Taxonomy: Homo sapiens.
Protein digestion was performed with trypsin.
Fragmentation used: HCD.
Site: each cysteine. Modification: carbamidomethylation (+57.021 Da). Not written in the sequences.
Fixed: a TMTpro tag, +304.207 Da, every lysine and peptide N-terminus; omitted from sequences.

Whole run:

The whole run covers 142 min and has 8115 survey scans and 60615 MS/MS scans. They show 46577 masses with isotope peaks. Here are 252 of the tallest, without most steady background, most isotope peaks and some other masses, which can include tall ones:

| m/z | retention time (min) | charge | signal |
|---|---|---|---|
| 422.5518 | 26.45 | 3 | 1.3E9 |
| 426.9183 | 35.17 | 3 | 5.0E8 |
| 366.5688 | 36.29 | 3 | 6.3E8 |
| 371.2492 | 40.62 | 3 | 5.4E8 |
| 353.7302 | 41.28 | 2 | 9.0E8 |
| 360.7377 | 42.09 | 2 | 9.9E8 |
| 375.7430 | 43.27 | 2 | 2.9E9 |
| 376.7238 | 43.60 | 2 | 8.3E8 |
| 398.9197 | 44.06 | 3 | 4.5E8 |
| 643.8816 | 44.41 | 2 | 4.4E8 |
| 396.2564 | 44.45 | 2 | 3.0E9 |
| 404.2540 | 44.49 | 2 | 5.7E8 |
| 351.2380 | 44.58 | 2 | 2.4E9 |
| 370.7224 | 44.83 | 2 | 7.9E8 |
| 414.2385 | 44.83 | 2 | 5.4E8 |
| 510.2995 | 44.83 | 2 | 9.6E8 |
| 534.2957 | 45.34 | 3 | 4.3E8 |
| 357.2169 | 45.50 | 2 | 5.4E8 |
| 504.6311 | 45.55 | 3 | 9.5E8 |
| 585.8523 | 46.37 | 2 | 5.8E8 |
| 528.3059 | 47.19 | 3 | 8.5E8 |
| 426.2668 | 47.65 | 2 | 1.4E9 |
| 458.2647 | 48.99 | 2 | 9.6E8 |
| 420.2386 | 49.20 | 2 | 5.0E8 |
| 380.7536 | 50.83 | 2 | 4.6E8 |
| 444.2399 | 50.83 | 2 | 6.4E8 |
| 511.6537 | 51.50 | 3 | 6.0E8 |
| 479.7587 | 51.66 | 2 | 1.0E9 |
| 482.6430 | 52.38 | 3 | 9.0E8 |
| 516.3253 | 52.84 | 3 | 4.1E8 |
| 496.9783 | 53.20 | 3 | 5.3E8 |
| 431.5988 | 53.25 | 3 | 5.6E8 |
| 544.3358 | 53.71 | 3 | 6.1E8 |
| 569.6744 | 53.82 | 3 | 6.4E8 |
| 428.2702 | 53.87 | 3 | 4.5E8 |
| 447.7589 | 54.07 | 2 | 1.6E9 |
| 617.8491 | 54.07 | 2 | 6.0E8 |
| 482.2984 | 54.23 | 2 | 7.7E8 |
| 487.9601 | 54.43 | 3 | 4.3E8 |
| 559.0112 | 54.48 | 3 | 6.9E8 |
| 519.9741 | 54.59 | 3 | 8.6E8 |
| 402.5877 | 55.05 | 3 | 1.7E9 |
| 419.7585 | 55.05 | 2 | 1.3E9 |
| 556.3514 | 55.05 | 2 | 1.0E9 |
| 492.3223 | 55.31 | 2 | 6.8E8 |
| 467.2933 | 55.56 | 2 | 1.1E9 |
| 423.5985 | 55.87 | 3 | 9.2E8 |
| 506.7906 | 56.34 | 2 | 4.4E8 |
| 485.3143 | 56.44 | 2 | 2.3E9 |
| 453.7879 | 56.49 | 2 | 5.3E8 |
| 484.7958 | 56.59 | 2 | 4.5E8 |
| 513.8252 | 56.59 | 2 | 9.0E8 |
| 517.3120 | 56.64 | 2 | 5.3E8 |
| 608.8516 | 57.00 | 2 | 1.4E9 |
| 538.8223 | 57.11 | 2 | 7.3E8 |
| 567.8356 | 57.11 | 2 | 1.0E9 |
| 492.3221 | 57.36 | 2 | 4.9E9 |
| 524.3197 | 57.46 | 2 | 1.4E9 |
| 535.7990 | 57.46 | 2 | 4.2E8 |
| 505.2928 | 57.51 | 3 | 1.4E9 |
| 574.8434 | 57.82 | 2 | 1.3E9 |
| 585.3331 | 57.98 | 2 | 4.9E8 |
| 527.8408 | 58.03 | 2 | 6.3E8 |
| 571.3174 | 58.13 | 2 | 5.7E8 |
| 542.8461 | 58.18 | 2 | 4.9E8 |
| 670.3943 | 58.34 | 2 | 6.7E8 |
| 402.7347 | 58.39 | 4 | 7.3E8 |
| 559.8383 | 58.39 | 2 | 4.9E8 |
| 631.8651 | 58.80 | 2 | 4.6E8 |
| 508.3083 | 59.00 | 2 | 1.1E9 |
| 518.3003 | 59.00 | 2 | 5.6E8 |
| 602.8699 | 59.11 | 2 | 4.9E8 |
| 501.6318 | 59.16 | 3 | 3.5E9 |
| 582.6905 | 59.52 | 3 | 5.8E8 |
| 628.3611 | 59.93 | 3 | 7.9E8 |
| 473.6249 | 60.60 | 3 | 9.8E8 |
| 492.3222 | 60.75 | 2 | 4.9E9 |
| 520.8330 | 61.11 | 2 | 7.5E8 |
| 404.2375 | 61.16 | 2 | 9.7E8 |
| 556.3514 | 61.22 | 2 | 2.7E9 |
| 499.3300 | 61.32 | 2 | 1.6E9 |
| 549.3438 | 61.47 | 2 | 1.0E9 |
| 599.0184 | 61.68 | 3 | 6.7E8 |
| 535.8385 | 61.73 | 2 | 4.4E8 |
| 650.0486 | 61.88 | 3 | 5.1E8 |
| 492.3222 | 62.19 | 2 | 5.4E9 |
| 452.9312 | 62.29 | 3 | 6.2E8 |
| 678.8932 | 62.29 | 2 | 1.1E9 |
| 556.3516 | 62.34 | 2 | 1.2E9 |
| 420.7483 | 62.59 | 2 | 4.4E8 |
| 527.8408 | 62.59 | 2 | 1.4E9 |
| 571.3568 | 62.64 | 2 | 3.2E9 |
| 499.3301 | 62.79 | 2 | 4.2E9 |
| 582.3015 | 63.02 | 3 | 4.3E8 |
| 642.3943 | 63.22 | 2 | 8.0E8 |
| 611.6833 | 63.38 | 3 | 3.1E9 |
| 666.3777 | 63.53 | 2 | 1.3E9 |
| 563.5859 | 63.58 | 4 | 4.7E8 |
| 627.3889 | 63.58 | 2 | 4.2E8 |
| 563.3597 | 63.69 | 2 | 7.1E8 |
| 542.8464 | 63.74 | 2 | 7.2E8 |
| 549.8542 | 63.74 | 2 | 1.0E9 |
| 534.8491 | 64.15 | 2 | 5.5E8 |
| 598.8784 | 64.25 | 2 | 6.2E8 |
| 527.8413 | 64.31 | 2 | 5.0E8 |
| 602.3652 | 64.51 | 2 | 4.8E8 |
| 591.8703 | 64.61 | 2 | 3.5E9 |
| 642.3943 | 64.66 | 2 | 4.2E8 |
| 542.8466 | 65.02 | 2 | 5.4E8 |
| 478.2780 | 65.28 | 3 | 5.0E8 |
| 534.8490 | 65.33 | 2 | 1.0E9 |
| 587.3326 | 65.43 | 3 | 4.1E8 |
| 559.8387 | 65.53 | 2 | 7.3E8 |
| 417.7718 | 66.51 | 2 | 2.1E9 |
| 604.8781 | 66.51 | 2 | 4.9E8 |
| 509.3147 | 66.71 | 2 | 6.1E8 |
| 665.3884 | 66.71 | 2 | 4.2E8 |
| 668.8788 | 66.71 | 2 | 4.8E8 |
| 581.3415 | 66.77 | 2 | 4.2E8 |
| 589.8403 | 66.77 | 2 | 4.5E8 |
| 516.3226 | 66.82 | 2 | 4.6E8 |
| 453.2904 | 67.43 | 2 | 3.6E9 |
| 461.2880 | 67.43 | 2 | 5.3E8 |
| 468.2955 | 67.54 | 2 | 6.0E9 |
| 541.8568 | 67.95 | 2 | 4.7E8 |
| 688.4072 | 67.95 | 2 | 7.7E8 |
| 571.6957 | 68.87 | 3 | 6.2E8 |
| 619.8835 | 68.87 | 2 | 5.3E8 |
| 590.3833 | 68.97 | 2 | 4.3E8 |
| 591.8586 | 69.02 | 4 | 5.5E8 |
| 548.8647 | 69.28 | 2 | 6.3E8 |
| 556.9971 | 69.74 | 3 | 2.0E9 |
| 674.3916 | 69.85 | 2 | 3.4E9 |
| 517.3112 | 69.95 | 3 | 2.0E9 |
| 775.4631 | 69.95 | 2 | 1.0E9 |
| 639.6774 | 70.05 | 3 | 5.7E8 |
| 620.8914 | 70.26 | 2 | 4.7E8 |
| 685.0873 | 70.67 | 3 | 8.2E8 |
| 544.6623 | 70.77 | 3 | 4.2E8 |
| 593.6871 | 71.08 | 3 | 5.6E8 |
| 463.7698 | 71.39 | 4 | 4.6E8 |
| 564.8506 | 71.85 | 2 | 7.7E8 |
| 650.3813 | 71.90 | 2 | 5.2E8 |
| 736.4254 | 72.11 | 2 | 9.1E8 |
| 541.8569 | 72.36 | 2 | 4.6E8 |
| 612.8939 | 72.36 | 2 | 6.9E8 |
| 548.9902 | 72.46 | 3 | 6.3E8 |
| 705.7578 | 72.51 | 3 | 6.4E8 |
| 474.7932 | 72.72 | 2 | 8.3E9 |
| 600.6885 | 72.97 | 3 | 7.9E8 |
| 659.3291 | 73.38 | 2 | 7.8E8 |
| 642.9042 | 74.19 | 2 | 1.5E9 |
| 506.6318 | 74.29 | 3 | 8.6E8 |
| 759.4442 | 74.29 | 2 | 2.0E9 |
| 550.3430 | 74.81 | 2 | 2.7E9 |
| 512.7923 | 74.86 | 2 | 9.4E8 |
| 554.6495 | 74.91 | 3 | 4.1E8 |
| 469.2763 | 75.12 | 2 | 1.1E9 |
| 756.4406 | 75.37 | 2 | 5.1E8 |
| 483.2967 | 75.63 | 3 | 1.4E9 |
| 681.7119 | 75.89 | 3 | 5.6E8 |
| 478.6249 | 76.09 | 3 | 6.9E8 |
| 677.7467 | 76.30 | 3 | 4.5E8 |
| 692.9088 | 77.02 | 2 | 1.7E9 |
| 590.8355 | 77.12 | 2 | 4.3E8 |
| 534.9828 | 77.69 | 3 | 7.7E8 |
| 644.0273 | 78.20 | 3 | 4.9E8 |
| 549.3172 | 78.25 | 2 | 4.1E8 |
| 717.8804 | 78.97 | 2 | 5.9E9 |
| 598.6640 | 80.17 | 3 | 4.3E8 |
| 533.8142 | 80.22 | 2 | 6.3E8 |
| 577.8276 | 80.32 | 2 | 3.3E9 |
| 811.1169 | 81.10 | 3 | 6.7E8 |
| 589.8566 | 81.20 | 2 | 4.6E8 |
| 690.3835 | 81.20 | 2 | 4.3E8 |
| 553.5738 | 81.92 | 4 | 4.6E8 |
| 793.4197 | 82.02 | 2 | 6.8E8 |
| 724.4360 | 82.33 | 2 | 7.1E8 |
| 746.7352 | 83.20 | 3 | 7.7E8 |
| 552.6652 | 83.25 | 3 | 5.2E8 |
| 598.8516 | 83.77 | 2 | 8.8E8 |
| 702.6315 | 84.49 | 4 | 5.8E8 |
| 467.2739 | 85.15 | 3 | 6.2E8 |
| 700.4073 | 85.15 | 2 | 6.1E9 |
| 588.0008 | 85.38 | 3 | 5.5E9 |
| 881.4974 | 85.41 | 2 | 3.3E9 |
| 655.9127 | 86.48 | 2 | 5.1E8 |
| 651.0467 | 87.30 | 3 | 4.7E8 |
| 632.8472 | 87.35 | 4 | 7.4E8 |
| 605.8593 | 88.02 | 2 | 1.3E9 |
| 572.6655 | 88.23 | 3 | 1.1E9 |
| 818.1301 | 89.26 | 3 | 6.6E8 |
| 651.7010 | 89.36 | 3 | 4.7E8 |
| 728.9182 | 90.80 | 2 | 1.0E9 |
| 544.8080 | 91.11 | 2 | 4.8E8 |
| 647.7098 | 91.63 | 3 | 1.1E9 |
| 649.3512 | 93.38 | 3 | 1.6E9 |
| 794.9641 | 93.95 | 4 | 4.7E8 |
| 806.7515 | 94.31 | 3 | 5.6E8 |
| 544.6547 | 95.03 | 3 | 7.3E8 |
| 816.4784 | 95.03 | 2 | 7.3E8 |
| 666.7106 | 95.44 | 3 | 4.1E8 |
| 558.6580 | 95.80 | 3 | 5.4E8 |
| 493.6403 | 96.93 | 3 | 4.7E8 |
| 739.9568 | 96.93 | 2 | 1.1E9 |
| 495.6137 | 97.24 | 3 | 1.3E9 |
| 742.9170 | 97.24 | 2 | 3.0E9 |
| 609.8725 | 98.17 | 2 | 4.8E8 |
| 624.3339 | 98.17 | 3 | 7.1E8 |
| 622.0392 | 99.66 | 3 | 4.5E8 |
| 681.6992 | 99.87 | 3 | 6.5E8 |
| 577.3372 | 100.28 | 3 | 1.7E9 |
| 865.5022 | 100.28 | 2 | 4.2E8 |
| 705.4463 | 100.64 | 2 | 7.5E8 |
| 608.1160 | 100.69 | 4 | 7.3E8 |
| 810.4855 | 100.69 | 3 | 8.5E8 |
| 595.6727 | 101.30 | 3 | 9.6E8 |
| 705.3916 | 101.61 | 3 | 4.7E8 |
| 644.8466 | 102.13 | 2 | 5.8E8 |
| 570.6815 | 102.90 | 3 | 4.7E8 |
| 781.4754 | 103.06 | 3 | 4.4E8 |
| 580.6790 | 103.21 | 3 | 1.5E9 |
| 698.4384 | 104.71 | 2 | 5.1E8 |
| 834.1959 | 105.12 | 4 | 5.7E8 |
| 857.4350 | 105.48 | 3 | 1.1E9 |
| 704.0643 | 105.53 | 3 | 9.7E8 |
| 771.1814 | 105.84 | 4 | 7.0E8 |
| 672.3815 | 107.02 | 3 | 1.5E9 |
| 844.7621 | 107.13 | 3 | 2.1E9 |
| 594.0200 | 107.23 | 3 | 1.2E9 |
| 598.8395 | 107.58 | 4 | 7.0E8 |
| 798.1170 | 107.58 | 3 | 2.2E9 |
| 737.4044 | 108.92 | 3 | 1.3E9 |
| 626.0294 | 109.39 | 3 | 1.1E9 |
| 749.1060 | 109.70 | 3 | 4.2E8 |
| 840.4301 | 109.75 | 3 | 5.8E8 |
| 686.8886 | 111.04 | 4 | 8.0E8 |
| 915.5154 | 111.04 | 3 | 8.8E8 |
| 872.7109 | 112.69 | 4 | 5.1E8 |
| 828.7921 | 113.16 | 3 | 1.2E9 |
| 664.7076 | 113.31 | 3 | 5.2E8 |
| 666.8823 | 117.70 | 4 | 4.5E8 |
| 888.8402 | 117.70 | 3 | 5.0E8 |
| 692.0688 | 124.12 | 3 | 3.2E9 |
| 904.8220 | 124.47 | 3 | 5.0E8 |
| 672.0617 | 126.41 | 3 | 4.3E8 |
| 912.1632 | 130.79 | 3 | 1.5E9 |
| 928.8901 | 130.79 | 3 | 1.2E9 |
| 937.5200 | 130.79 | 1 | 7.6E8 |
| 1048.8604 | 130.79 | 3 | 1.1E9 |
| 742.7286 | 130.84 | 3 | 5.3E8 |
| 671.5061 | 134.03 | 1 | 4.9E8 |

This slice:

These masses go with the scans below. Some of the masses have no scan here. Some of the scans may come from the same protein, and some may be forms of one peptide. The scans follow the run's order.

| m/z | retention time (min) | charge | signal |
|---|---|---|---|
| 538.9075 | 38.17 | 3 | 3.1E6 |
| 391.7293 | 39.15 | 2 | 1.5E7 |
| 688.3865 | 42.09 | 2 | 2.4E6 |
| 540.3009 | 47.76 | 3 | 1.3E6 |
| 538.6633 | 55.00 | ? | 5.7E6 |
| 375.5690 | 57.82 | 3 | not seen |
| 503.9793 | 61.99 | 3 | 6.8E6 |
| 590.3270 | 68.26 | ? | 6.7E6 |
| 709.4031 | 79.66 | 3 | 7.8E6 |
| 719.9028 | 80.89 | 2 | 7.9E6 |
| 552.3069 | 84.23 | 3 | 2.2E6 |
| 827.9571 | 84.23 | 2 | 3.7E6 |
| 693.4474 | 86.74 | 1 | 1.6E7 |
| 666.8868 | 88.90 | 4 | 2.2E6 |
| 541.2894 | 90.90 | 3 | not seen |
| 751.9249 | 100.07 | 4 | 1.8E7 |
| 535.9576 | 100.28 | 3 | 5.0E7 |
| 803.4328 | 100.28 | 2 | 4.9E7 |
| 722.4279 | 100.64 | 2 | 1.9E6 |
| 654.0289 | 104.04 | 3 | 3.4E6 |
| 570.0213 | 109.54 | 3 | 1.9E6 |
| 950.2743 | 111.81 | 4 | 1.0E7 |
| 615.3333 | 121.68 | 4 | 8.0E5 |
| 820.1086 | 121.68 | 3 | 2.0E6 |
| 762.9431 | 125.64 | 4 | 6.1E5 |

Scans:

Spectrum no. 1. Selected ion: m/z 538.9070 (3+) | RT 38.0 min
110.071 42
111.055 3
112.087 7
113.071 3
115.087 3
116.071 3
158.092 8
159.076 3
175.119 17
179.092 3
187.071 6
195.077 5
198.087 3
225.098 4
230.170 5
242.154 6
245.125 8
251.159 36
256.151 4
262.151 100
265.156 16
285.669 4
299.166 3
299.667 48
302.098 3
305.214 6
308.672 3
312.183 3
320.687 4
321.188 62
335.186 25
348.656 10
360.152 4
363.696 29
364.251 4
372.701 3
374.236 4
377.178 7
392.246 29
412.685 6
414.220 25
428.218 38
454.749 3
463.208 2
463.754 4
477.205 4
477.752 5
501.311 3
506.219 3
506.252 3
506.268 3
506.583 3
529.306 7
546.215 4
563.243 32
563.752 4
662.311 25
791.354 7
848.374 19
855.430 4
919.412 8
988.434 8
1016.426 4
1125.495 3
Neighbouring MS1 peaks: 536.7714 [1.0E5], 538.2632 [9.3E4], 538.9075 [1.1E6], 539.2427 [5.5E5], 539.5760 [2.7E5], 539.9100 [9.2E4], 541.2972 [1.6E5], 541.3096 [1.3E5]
Best candidate: none found

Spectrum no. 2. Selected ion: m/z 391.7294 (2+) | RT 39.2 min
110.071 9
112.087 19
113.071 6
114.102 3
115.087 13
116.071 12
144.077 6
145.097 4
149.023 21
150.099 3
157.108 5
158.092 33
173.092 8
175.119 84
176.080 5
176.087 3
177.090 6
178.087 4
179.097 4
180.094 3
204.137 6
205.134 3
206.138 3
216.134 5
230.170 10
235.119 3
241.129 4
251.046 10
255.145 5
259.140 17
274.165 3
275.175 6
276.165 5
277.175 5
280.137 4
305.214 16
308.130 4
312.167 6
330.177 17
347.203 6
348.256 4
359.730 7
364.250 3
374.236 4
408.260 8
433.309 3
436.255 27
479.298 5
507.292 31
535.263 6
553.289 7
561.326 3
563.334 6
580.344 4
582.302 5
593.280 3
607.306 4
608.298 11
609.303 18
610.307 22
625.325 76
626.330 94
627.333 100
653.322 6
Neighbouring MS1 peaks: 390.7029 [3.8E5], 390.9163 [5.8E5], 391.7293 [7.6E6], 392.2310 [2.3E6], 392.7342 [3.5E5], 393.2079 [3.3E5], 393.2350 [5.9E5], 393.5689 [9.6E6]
Best candidate: not identified

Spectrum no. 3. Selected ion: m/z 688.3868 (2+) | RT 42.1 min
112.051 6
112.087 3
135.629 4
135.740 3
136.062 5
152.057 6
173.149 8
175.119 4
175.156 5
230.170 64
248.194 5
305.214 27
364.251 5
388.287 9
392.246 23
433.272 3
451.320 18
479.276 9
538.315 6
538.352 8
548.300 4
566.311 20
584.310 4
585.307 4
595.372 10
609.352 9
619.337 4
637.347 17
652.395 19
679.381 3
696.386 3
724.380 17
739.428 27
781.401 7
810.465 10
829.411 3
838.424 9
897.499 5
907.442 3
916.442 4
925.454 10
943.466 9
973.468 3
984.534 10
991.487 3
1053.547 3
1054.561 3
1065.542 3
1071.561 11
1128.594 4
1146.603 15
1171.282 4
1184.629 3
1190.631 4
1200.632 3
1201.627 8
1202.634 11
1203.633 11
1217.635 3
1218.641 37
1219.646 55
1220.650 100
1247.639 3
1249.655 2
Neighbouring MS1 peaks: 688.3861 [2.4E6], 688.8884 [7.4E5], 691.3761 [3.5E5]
Best candidate: SSSASGGSK (99%)
Fragment annotation: y(1) 451.320 | y(2) 538.352 | y(3) 595.372 | y(4) 652.395 | y(5) 739.428 | y(6) 810.465 | y(7) 897.499 | y(8) 984.534 | b(1) 392.246 | b(2) 479.276 | b(3) 566.311 | b(4) 637.347 | b(5) 724.380 | b(6) 781.401 | b(7) 838.424 | b(8) 925.454 | b(3)-H2O 548.300 | b(4)-H2O 619.337 | b(8)-H2O 907.442 | a(1) 364.251 | a(3) 538.315 | a(4) 609.352 | a(5) 696.386 | parent-H2O(2+) 679.381 | intact tag 305.214

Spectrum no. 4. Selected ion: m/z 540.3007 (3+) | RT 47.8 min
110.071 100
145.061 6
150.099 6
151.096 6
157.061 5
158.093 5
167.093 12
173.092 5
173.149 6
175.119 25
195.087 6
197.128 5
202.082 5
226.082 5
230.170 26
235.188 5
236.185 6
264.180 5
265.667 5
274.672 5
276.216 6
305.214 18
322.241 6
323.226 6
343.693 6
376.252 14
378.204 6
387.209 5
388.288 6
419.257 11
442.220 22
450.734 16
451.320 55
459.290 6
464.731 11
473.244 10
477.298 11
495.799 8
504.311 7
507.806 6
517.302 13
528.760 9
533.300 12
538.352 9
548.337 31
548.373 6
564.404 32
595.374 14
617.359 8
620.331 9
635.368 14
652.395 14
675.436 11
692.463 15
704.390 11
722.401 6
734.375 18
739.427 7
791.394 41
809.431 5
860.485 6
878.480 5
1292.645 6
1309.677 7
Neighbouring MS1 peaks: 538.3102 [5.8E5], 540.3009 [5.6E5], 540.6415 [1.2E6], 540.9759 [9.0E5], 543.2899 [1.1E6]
Relative to scan 3, the neutral mass is about 243.12 Da heavier. Shared peaks include that scan's y(1), y(2), y(3), y(4) and y(5). Shifted by that mass: scan 3's b(1) to 635.368 (b(4) here), b(2) to 722.401 (b(5) here), b(3) to 809.431 (b(6) here).
Best candidate: ATASSSASGGSK (99%)
Fragment annotation: y(1) 451.320 | y(2) 538.352 | y(3) 595.374 | y(4) 652.395 | y(5) 739.427 | b(1) 376.252 | b(2) 477.298 | b(3) 548.337 | b(4) 635.368 | b(5) 722.401 | b(6) 809.431 | b(2)-H2O 459.290 | b(4)-H2O 617.359 | b(5)-H2O 704.390 | internal SGG 202.082 | intact tag 305.214

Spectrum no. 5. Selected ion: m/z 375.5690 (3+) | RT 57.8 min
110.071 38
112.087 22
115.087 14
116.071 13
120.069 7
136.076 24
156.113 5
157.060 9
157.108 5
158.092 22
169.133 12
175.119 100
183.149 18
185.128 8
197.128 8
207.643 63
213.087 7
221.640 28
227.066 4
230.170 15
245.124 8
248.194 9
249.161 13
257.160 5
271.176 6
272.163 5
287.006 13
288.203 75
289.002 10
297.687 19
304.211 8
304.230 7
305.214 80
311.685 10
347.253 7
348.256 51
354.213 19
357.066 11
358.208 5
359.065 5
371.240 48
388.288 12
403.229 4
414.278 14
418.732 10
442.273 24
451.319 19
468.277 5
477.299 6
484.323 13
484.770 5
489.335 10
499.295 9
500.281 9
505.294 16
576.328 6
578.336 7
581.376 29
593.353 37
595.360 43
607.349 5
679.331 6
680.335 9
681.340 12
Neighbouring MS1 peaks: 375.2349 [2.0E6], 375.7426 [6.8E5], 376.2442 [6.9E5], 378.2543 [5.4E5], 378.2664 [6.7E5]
Best candidate: HTPLPVR isolated at M+1 (98%)
Fragment annotation: y(1) 175.119 | y(3) 371.240 | y(4) 484.323 | y(5) 581.376 | b(1) 442.273 | b(1)(2+) 221.640 | b(2)(2+) 272.163 | y(1)-H2O 157.108 | y(1)-NH3 158.092 | y(2)-NH3 257.160 | y(3)-NH3 354.213 | b(3)-H2O(2+) 311.685 | a(1) 414.278 | imm. H 110.071 | imm. R-NH3 112.087 | intact tag 305.214

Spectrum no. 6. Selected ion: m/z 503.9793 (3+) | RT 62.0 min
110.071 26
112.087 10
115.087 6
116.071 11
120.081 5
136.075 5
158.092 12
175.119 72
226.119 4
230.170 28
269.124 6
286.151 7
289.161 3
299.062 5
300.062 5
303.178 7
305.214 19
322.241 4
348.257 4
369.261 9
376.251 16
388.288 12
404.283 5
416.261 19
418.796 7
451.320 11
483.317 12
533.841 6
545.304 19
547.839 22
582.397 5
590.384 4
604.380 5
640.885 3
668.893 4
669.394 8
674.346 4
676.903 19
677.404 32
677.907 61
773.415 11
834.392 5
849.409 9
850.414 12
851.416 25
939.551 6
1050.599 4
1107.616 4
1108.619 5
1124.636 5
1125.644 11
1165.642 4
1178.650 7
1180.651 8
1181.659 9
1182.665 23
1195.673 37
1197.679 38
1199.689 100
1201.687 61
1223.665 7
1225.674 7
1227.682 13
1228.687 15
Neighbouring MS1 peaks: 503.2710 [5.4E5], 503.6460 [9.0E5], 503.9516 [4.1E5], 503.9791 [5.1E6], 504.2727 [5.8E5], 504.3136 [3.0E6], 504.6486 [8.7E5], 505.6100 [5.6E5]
Best candidate: KVEELQR (99%)
Fragment annotation: y(1) 175.119 | y(2) 303.178 | y(3) 416.261 | y(4) 545.304 | y(5) 674.346 | y(6) 773.415 | b(1)(2+) 369.261 | b(2)(2+) 418.796 | b(3)(2+) 483.317 | b(4)(2+) 547.839 | b(5)(2+) 604.380 | y(1)-NH3 158.092 | y(2)-NH3 286.151 | imm. R-NH3 112.087 | intact tag 305.214

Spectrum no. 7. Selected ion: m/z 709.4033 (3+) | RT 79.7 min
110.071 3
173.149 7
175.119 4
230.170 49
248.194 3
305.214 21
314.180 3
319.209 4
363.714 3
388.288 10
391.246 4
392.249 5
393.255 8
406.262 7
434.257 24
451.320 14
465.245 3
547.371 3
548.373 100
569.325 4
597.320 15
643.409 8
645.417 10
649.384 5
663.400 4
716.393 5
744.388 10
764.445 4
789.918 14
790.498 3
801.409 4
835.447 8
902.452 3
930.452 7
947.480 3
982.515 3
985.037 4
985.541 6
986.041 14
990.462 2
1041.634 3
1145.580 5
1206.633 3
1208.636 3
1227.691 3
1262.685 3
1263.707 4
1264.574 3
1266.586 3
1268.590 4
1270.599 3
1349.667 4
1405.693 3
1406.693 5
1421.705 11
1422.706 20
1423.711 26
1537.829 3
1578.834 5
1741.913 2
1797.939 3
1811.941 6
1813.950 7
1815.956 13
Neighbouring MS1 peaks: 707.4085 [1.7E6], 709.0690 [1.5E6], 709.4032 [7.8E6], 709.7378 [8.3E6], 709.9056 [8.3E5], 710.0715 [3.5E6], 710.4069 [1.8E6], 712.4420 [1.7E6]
Best candidate: EYFGEKTDPK (99%)
Fragment annotation: y(1) 451.320 | y(2) 548.373 | y(3) 663.400 | y(4) 764.445 | b(1) 434.257 | b(2) 597.320 | b(3) 744.388 | b(4) 801.409 | b(5) 930.452 | b(8) 1578.834 | b(8)(2+) 789.918 | a(1) 406.262 | a(2) 569.325 | a(3) 716.393 | a(5) 902.452 | internal KTD 649.384 | intact tag 305.214

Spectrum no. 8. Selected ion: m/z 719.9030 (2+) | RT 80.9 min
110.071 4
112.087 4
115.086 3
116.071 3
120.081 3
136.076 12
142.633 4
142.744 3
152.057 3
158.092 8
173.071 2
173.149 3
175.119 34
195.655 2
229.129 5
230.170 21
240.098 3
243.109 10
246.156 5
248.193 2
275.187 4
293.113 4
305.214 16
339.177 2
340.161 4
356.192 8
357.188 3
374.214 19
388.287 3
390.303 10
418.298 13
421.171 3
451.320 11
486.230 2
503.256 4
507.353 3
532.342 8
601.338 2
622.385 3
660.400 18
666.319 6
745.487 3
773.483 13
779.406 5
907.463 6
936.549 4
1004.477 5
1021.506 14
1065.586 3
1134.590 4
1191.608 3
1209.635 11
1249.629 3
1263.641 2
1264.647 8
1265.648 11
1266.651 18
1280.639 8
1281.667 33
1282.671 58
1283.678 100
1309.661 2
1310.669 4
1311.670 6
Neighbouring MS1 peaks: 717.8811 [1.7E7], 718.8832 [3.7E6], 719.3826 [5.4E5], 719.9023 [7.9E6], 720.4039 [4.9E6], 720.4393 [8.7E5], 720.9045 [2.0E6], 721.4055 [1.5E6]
Best candidate: INQLYEQAR (99%)
Fragment annotation: y(1) 175.119 | y(2) 246.156 | y(3) 374.214 | y(4) 503.256 | y(5) 666.319 | y(6) 779.406 | y(7) 907.463 | y(8) 1021.506 | b(1) 418.298 | b(2) 532.342 | b(3) 660.400 | b(4) 773.483 | b(5) 936.549 | b(6) 1065.586 | y(1)-NH3 158.092 | y(2)-NH3 229.129 | y(3)-NH3 357.188 | y(4)-NH3 486.230 | y(8)-NH3 1004.477 | a(1) 390.303 | a(4) 745.487 | internal NQL 356.192 | internal YEQ 421.171 | imm. R-NH3 112.087 | imm. Y 136.076 | intact tag 305.214

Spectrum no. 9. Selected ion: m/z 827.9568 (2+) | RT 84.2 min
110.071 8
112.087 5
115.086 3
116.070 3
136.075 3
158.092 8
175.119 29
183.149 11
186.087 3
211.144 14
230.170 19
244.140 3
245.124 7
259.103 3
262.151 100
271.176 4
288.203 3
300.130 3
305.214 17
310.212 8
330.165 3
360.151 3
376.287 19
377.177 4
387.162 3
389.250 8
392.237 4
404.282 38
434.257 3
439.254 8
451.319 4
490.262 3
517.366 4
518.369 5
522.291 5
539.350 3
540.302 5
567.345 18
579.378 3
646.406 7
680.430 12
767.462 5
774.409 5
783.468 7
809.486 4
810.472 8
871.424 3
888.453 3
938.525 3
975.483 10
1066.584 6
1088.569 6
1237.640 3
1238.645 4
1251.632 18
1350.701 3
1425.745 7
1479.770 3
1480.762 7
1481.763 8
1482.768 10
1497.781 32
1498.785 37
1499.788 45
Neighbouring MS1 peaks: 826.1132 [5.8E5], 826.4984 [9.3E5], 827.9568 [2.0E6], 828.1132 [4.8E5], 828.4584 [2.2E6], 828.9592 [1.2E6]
Best candidate: VYISNGQVLDSR (99%)
Fragment annotation: y(1) 175.119 | y(2) 262.151 | y(3) 377.177 | y(4) 490.262 | y(7) 774.409 | y(8) 888.453 | y(9) 975.483 | y(10) 1088.569 | y(11) 1251.632 | b(1) 404.282 | b(2) 567.345 | b(3) 680.430 | b(4) 767.462 | b(6) 938.525 | b(7) 1066.584 | y(1)-NH3 158.092 | y(2)-H2O 244.140 | y(2)-NH3 245.124 | y(3)-NH3 360.151 | y(8)-NH3 871.424 | a(1) 376.287 | a(2) 539.350 | internal GQ 186.087 | internal SNG 259.103 | internal NGQ 300.130 | internal SNGQ 387.162 | imm. R-NH3 112.087 | imm. Y 136.075 | intact tag 305.214

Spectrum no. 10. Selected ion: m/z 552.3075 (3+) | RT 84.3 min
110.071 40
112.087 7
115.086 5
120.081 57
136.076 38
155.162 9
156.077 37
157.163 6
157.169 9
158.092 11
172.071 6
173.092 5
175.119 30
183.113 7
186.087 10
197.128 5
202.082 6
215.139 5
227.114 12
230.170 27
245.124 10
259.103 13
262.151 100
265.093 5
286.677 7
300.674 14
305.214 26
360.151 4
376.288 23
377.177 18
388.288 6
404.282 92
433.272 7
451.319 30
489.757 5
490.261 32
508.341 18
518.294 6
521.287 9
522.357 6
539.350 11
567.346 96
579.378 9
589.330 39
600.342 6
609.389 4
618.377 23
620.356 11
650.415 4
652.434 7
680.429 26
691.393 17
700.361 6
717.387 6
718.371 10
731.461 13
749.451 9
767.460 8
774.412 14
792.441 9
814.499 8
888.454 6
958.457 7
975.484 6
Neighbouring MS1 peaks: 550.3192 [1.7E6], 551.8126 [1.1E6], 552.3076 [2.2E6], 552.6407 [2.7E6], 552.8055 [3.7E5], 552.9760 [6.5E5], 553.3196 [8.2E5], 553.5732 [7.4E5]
Same neutral mass as scan 9, at another charge and at about the same time. Recurring here: scan 9's b(4), y(1), y(2), y(3), y(4), y(7), y(8) and y(9).
Best candidate: VYISNGQVLDSR (99%)
Fragment annotation: y(1) 175.119 | y(2) 262.151 | y(3) 377.177 | y(4) 490.261 | y(5) 589.330 | y(6) 717.387 | y(7) 774.412 | y(8) 888.454 | y(9) 975.484 | b(1) 404.282 | b(2) 567.346 | b(3) 680.429 | b(4) 767.460 | y(1)-NH3 158.092 | y(2)-NH3 245.124 | y(3)-NH3 360.151 | y(6)-NH3 700.361 | y(9)-NH3 958.457 | b(4)-H2O 749.451 | a(1) 376.288 | a(2) 539.350 | a(3) 652.434 | internal NG 172.071 | internal GQ 186.087 | internal SN 202.082 | internal SNG 259.103 | imm. R-NH3 112.087 | imm. Y 136.076 | intact tag 305.214
Further peaks fit a co-eluting peptide: SEVATLTAAGK, charge 3, m/z 552.67; its peaks: y(1) 451.319 | y(2) 508.341 | b(2) 521.287 | y(3) 579.378 | b(3) 620.356 | y(4) 650.415 | b(4) 691.393 | b(5) 792.441

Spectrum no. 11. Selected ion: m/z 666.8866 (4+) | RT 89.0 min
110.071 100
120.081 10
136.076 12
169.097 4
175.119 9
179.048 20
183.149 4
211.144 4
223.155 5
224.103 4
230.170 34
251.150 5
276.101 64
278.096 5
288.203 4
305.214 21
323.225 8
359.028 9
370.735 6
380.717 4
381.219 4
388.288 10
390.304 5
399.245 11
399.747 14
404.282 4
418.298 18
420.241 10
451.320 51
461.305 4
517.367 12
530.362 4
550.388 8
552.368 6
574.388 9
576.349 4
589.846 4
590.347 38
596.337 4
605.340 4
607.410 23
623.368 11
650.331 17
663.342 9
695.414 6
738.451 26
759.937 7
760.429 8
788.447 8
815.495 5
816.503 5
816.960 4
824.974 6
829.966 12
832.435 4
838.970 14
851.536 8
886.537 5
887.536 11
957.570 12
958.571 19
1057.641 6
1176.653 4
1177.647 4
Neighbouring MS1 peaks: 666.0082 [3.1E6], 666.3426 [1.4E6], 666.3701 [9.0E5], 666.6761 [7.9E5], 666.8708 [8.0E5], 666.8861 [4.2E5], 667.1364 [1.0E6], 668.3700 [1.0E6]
Best candidate: DTEPKPLEGTHLMGVK (99%)
Fragment annotation: y(1) 451.320 | y(2) 550.388 | y(3) 607.410 | y(4) 738.451 | y(5) 851.536 | b(1) 420.241 | b(3) 650.331 | b(5)(2+) 590.347 | b(7)(2+) 695.414 | b(8)(2+) 759.937 | b(9)(2+) 788.447 | b(10)(2+) 838.970 | b(11)(3+) 605.340 | b(10)-H2O(2+) 829.966 | internal PL-CO 183.149 | internal PL 211.144 | internal HL-CO 223.155 | internal HL 251.150 | internal PK 530.362 | imm. H 110.071 | intact tag 305.214

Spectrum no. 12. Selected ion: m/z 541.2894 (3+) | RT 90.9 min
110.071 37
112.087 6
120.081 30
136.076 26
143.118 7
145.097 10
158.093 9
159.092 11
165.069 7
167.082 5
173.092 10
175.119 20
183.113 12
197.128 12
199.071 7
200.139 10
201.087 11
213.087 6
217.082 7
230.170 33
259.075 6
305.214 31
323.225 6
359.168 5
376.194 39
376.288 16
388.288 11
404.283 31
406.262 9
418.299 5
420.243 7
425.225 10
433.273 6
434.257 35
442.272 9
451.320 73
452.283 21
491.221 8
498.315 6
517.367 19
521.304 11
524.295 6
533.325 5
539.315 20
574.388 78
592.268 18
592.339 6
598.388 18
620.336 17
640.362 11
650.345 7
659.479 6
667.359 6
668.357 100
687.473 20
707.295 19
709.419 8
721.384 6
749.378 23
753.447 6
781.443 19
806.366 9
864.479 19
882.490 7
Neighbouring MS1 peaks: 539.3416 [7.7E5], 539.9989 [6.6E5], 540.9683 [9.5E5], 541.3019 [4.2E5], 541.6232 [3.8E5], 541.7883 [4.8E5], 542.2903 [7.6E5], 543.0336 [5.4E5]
Best candidate: EWEM(ox)QFK (95%)
Fragment annotation: y(1) 451.320 | y(2) 598.388 | b(1) 434.257 | b(2) 620.336 | b(3) 749.378 | y(3)-NH3 709.419 | a(1) 406.262 | a(2) 592.339 | a(3) 721.384 | imm. F 120.081 | imm. W 159.092 | intact tag 305.214
Further peaks fit a co-eluting peptide: VLGIQVDTDGSGR, charge 3, m/z 540.97; its peaks: y(1) 175.119 | y(4) 376.194 | y(5) 491.221 | b(2) 517.367 | b(3) 574.388 | y(6) 592.268 | b(4) 687.473 | y(7) 707.295 | y(8) 806.366

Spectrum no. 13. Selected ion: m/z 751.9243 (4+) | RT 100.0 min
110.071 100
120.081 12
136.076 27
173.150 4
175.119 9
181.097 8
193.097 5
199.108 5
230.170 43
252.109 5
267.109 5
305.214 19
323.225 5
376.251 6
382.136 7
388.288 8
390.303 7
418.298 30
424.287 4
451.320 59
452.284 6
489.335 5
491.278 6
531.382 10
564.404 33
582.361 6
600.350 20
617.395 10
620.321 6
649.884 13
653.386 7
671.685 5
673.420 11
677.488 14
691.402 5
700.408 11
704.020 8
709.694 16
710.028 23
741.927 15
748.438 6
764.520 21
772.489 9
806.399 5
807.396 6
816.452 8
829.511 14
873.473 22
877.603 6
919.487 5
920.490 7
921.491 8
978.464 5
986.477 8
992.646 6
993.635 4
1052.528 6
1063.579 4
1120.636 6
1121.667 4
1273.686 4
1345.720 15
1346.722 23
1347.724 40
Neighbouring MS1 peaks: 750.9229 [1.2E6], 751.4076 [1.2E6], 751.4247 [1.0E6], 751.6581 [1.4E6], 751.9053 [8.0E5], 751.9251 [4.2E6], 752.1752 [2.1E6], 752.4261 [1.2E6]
Best candidate: FKEGEVTTMNHEDLSLLK isolated at M+1 (99%)
Fragment annotation: y(1) 451.320 | y(2) 564.404 | y(3) 677.488 | y(4) 764.520 | y(5) 877.603 | y(7) 1121.667 | b(1) 452.284 | b(5)(2+) 600.350 | b(6)(2+) 649.884 | b(7)(2+) 700.408 | b(9)(2+) 816.452 | b(10)(2+) 873.473 | b(13)(3+) 709.694 | b(7)-H2O(2+) 691.402 | b(8)-H2O(2+) 741.927 | a(1) 424.287 | internal NH 252.109 | internal HE 267.109 | internal HED 382.136 | imm. H 110.071 | imm. F 120.081 | intact tag 305.214 | b(13)(3+)+i 710.028

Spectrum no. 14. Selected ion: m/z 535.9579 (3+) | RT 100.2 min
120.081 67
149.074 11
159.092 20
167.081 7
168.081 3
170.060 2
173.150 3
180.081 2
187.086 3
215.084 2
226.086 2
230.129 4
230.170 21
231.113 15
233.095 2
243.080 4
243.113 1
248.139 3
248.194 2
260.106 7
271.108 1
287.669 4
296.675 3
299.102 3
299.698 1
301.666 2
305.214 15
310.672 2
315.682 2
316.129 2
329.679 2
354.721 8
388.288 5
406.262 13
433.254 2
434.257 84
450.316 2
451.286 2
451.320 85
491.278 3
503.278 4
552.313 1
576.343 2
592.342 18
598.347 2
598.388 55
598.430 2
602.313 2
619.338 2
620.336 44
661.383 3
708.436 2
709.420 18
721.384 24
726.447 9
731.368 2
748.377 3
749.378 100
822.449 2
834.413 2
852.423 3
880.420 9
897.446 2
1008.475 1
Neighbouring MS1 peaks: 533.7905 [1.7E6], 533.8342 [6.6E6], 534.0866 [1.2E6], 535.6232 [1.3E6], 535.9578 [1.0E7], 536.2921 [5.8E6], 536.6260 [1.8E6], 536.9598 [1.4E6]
Compared with scan 12, the neutral mass is about 15.99 Da lighter. Shared peaks include scan 12's b(1), b(2), b(3), y(1) and y(2).
Best candidate: EWEMQFK (99%)
Fragment annotation: y(1) 451.320 | y(2) 598.388 | y(2)(2+) 299.698 | y(3) 726.447 | b(1) 434.257 | b(2) 620.336 | b(3) 749.378 | b(4) 880.420 | b(5) 1008.475 | y(3)-H2O 708.436 | y(3)-NH3 709.420 | b(3)-H2O 731.368 | a(1) 406.262 | a(2) 592.342 | a(3) 721.384 | a(4) 852.423 | internal MQ 260.106 | internal WE 316.129 | imm. F 120.081 | imm. W 159.092 | intact tag 305.214

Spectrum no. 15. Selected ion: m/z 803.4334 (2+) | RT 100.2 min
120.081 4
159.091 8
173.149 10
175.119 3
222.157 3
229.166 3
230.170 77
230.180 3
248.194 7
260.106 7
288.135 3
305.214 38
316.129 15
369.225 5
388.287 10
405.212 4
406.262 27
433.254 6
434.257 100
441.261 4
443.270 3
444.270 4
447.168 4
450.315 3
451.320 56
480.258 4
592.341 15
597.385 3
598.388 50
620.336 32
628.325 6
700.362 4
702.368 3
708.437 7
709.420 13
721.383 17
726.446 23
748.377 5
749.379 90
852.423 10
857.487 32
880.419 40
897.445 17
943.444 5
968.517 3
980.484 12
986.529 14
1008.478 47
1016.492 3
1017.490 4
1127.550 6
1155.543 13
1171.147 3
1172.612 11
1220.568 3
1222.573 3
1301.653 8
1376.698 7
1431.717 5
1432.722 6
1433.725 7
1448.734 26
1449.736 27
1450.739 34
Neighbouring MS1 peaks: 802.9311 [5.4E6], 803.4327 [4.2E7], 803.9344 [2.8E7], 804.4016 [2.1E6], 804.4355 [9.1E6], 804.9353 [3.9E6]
The same neutral mass as scan 14, in a different charge state and at about the same time. Recurring here: scan 14's b(1), b(2), b(3), b(4), b(5), y(1), y(2) and y(3).
Best candidate: EWEMQFK (99%)
Fragment annotation: y(1) 451.320 | y(2) 598.388 | y(3) 726.446 | y(4) 857.487 | y(5) 986.529 | y(6) 1172.612 | b(1) 434.257 | b(2) 620.336 | b(3) 749.379 | b(4) 880.419 | b(5) 1008.478 | b(6) 1155.543 | y(3)-H2O 708.437 | y(3)-NH3 709.420 | y(5)-H2O 968.517 | a(1) 406.262 | a(2) 592.341 | a(3) 721.383 | a(4) 852.423 | a(5) 980.484 | a(6) 1127.550 | internal MQ 260.106 | internal WE-CO 288.135 | internal WE 316.129 | internal WEM 447.168 | imm. F 120.081 | imm. W 159.091 | intact tag 305.214

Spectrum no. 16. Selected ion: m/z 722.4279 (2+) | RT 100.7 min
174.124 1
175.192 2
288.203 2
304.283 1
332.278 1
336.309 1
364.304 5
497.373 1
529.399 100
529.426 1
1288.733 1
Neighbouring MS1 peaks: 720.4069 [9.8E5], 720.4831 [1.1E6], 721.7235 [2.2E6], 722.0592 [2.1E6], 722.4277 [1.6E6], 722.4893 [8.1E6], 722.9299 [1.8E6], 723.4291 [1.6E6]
Best candidate: LLQAPDVDLR (60%)
Fragment annotation: y(2) 288.203

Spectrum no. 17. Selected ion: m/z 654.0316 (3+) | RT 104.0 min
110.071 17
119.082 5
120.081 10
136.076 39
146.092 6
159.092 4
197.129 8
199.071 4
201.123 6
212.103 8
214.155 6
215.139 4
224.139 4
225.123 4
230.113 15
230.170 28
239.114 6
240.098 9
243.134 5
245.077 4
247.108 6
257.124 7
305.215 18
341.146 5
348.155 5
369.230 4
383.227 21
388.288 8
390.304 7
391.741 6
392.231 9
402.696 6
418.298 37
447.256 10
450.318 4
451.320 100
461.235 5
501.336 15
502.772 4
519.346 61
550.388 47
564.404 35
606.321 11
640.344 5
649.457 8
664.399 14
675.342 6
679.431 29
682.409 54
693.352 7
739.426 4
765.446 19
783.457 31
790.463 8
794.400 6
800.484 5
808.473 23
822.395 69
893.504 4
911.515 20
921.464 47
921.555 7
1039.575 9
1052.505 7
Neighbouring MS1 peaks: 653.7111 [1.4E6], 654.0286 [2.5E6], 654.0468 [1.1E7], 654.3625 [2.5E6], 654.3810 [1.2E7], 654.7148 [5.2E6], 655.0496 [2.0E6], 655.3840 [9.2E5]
Best candidate: WDSEVMASTVVK (99%)
Fragment annotation: y(1) 451.320 | y(2) 550.388 | y(3) 649.457 | b(2) 606.321 | b(3) 693.352 | b(4) 822.395 | b(5) 921.464 | b(6) 1052.505 | b(3)-H2O 675.342 | a(4) 794.400 | imm. W 159.092 | intact tag 305.215
Further peaks fit a co-eluting peptide: LTYTQQLEDLK, charge 3, m/z 654.05; its peaks: b(2) 519.346 | y(2) 564.404 | y(3) 679.431 | b(3) 682.409 | b(4) 783.457 | y(4) 808.473 | b(5) 911.515 | y(5) 921.555 | b(6) 1039.575

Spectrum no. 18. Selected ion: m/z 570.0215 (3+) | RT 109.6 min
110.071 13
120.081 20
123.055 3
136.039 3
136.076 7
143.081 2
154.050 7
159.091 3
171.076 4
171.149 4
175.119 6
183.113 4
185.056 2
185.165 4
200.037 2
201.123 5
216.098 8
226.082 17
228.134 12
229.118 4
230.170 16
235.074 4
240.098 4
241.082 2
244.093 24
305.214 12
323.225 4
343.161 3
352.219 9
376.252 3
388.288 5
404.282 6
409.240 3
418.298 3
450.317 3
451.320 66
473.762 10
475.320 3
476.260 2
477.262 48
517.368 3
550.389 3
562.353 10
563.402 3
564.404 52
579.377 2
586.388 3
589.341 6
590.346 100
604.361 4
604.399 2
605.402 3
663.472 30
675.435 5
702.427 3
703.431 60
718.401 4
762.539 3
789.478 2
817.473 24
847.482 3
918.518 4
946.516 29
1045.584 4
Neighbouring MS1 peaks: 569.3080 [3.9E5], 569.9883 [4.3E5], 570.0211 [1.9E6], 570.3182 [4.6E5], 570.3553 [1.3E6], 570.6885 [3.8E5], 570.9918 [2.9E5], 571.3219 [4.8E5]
Best candidate: GDIINEVVLK (99%)
Fragment annotation: y(1) 451.320 | y(2) 564.404 | y(3) 663.472 | y(4) 762.539 | b(2) 477.262 | b(3) 590.346 | b(4) 703.431 | b(5) 817.473 | b(6) 946.516 | b(7) 1045.584 | a(3) 562.353 | a(4) 675.435 | a(5) 789.478 | a(6) 918.518 | internal DI-CO 201.123 | internal NE-CO 216.098 | internal NE-H2O 226.082 | internal IN 228.134 | internal DI 229.118 | internal NE 244.093 | internal NEV 343.161 | intact tag 305.214

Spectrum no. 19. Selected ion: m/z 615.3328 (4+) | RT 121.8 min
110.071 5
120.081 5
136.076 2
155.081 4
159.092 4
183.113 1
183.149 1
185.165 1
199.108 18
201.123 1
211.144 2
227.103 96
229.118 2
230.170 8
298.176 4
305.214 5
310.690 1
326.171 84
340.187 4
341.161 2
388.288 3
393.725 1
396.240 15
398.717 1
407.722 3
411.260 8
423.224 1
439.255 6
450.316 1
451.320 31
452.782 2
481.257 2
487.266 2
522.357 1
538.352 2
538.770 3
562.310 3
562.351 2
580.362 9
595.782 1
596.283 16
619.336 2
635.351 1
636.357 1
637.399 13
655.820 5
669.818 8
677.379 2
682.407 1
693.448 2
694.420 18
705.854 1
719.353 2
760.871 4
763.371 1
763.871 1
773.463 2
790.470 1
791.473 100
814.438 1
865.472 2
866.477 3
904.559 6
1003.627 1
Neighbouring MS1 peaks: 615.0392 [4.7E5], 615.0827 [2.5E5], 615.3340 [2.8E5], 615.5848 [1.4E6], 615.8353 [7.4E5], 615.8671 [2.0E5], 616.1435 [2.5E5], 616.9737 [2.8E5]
Best candidate: EVGSHFDDFVTNLIEK (99%)
Fragment annotation: y(1) 451.320 | y(2) 580.362 | y(3) 693.448 | b(4) 677.379 | b(5) 814.438 | b(5)(2+) 407.722 | b(6)(2+) 481.257 | b(7)(2+) 538.770 | b(8)(2+) 596.283 | b(9)(2+) 669.818 | b(10)(2+) 719.353 | b(5)-H2O(2+) 398.717 | b(11)-H2O(2+) 760.871 | a(3) 562.351 | imm. H 110.071 | imm. F 120.081 | intact tag 305.214

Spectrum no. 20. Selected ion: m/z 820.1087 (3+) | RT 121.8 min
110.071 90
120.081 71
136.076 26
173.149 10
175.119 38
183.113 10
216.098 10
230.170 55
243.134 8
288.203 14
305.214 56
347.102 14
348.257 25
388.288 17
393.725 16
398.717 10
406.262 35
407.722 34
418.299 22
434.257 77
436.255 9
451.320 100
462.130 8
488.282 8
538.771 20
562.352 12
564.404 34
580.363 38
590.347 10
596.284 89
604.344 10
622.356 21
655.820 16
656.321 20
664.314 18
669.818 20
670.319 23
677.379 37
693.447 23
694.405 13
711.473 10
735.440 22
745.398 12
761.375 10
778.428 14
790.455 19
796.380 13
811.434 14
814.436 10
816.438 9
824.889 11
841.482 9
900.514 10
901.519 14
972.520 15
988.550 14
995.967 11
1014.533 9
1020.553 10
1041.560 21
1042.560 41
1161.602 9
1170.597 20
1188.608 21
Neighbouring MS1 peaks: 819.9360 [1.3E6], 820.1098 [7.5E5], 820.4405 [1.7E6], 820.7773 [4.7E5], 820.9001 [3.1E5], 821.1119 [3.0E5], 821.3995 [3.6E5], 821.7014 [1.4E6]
The same neutral mass as scan 19, at another charge and at about the same time. Shared peaks include that scan's b(5), b(5)(2+), b(7)(2+), b(8)(2+), b(9)(2+), y(1), y(2) and y(3).
Best candidate: EVGSHFDDFVTNLIEK (99%)
Fragment annotation: y(1) 451.320 | y(2) 580.363 | y(3) 693.447 | b(1) 434.257 | b(3) 590.347 | b(4) 677.379 | b(5) 814.436 | b(5)(2+) 407.722 | b(7)(2+) 538.771 | b(8)(2+) 596.284 | b(9)(2+) 669.818 | b(5)-H2O(2+) 398.717 | a(1) 406.262 | a(3) 562.352 | internal TN 216.098 | internal IE 243.134 | imm. H 110.071 | imm. F 120.081 | intact tag 305.214 | b(9)(2+)+i 670.319
Further peaks fit a co-eluting peptide: LFEFMHETHDGVQDMACDTFIK, charge 4, m/z 820.65; its peaks: y(2) 564.404 | b(3) 694.405 | y(3) 711.473 | b(4) 841.482 | b(5) 972.520

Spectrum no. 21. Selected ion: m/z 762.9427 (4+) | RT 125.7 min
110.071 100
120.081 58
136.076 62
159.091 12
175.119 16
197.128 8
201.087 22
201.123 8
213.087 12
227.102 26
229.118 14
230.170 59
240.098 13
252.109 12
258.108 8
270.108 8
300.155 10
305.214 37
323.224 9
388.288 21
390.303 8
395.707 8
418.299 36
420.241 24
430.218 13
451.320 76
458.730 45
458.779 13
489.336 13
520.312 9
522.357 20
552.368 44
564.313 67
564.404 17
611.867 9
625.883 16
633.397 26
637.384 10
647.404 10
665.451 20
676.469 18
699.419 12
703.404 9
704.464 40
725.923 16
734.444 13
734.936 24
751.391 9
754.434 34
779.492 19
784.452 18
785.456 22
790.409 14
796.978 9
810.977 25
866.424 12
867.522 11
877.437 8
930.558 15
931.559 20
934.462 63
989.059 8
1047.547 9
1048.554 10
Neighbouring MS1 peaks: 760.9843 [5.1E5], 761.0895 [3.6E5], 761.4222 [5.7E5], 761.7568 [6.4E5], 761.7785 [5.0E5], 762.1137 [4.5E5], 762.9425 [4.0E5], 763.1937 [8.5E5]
Best candidate: DLQKELDGIIQDGVHNITK (99%)
Fragment annotation: y(1) 451.320 | y(2) 552.368 | y(3) 665.451 | y(4) 779.492 | y(5)(2+) 458.779 | b(1) 420.241 | b(5)(2+) 611.867 | b(7)(2+) 725.923 | b(8)(2+) 754.434 | b(9)(2+) 810.977 | b(10)(2+) 867.522 | b(12)(2+) 989.059 | imm. H 110.071 | intact tag 305.214

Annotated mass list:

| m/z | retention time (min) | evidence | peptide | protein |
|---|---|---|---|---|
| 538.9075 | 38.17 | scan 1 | unlabelled | - |
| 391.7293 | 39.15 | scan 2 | unlabelled | - |
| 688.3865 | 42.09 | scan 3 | SSSASGGSK | SUPV3L1 |
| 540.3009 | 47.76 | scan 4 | ATASSSASGGSK | SUPV3L1 |
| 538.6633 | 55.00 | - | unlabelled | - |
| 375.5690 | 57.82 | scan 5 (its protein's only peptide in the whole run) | HTPLPVR isolated at M+1 | SORCS3 (rests on one peptide) |
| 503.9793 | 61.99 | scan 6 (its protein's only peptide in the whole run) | KVEELQR | MYH7B (or a close relative) (rests on one peptide) |
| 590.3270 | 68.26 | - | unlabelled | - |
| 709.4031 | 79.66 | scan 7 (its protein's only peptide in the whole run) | EYFGEKTDPK | MRPL38 (rests on one peptide) |
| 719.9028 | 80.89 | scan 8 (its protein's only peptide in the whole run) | INQLYEQAR | FERMT1 (rests on one peptide) |
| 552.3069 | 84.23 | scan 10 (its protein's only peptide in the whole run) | VYISNGQVLDSR | SELENOK (rests on one peptide) |
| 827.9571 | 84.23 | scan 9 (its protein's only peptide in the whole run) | VYISNGQVLDSR | SELENOK (rests on one peptide) |
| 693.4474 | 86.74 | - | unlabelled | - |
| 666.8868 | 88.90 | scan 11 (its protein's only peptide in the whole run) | DTEPKPLEGTHLMGVK | SLC40A1 (rests on one peptide) |
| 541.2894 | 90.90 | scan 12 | EWEM(ox)QFK | PGRMC2 |
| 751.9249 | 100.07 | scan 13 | FKEGEVTTMNHEDLSLLK isolated at M+1 | SUPV3L1 |
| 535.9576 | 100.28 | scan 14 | EWEMQFK | PGRMC2 |
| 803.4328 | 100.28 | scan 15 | EWEMQFK | PGRMC2 |
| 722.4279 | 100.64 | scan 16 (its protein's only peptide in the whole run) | LLQAPDVDLR (uncertain) | SORCS3, if the peptide is right (rests on one peptide) |
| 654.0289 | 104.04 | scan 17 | WDSEVMASTVVK | NAXE |
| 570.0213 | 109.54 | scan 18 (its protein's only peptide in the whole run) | GDIINEVVLK | TOR3A (rests on one peptide) |
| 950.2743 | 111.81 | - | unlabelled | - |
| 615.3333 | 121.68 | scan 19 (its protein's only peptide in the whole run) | EVGSHFDDFVTNLIEK | SOAT1 (rests on one peptide) |
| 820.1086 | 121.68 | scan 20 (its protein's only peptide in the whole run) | EVGSHFDDFVTNLIEK | SOAT1 (rests on one peptide) |
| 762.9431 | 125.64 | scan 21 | DLQKELDGIIQDGVHNITK | SUPV3L1 |

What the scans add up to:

- Scans 3, 4, 13 and 21: 4 peptides of ATP-dependent RNA helicase SUPV3L1, mitochondrial (SUPV3L1, Q8IYB8). These scans cover residues 46-57, 478-495 and 657-675 of its 786 residues.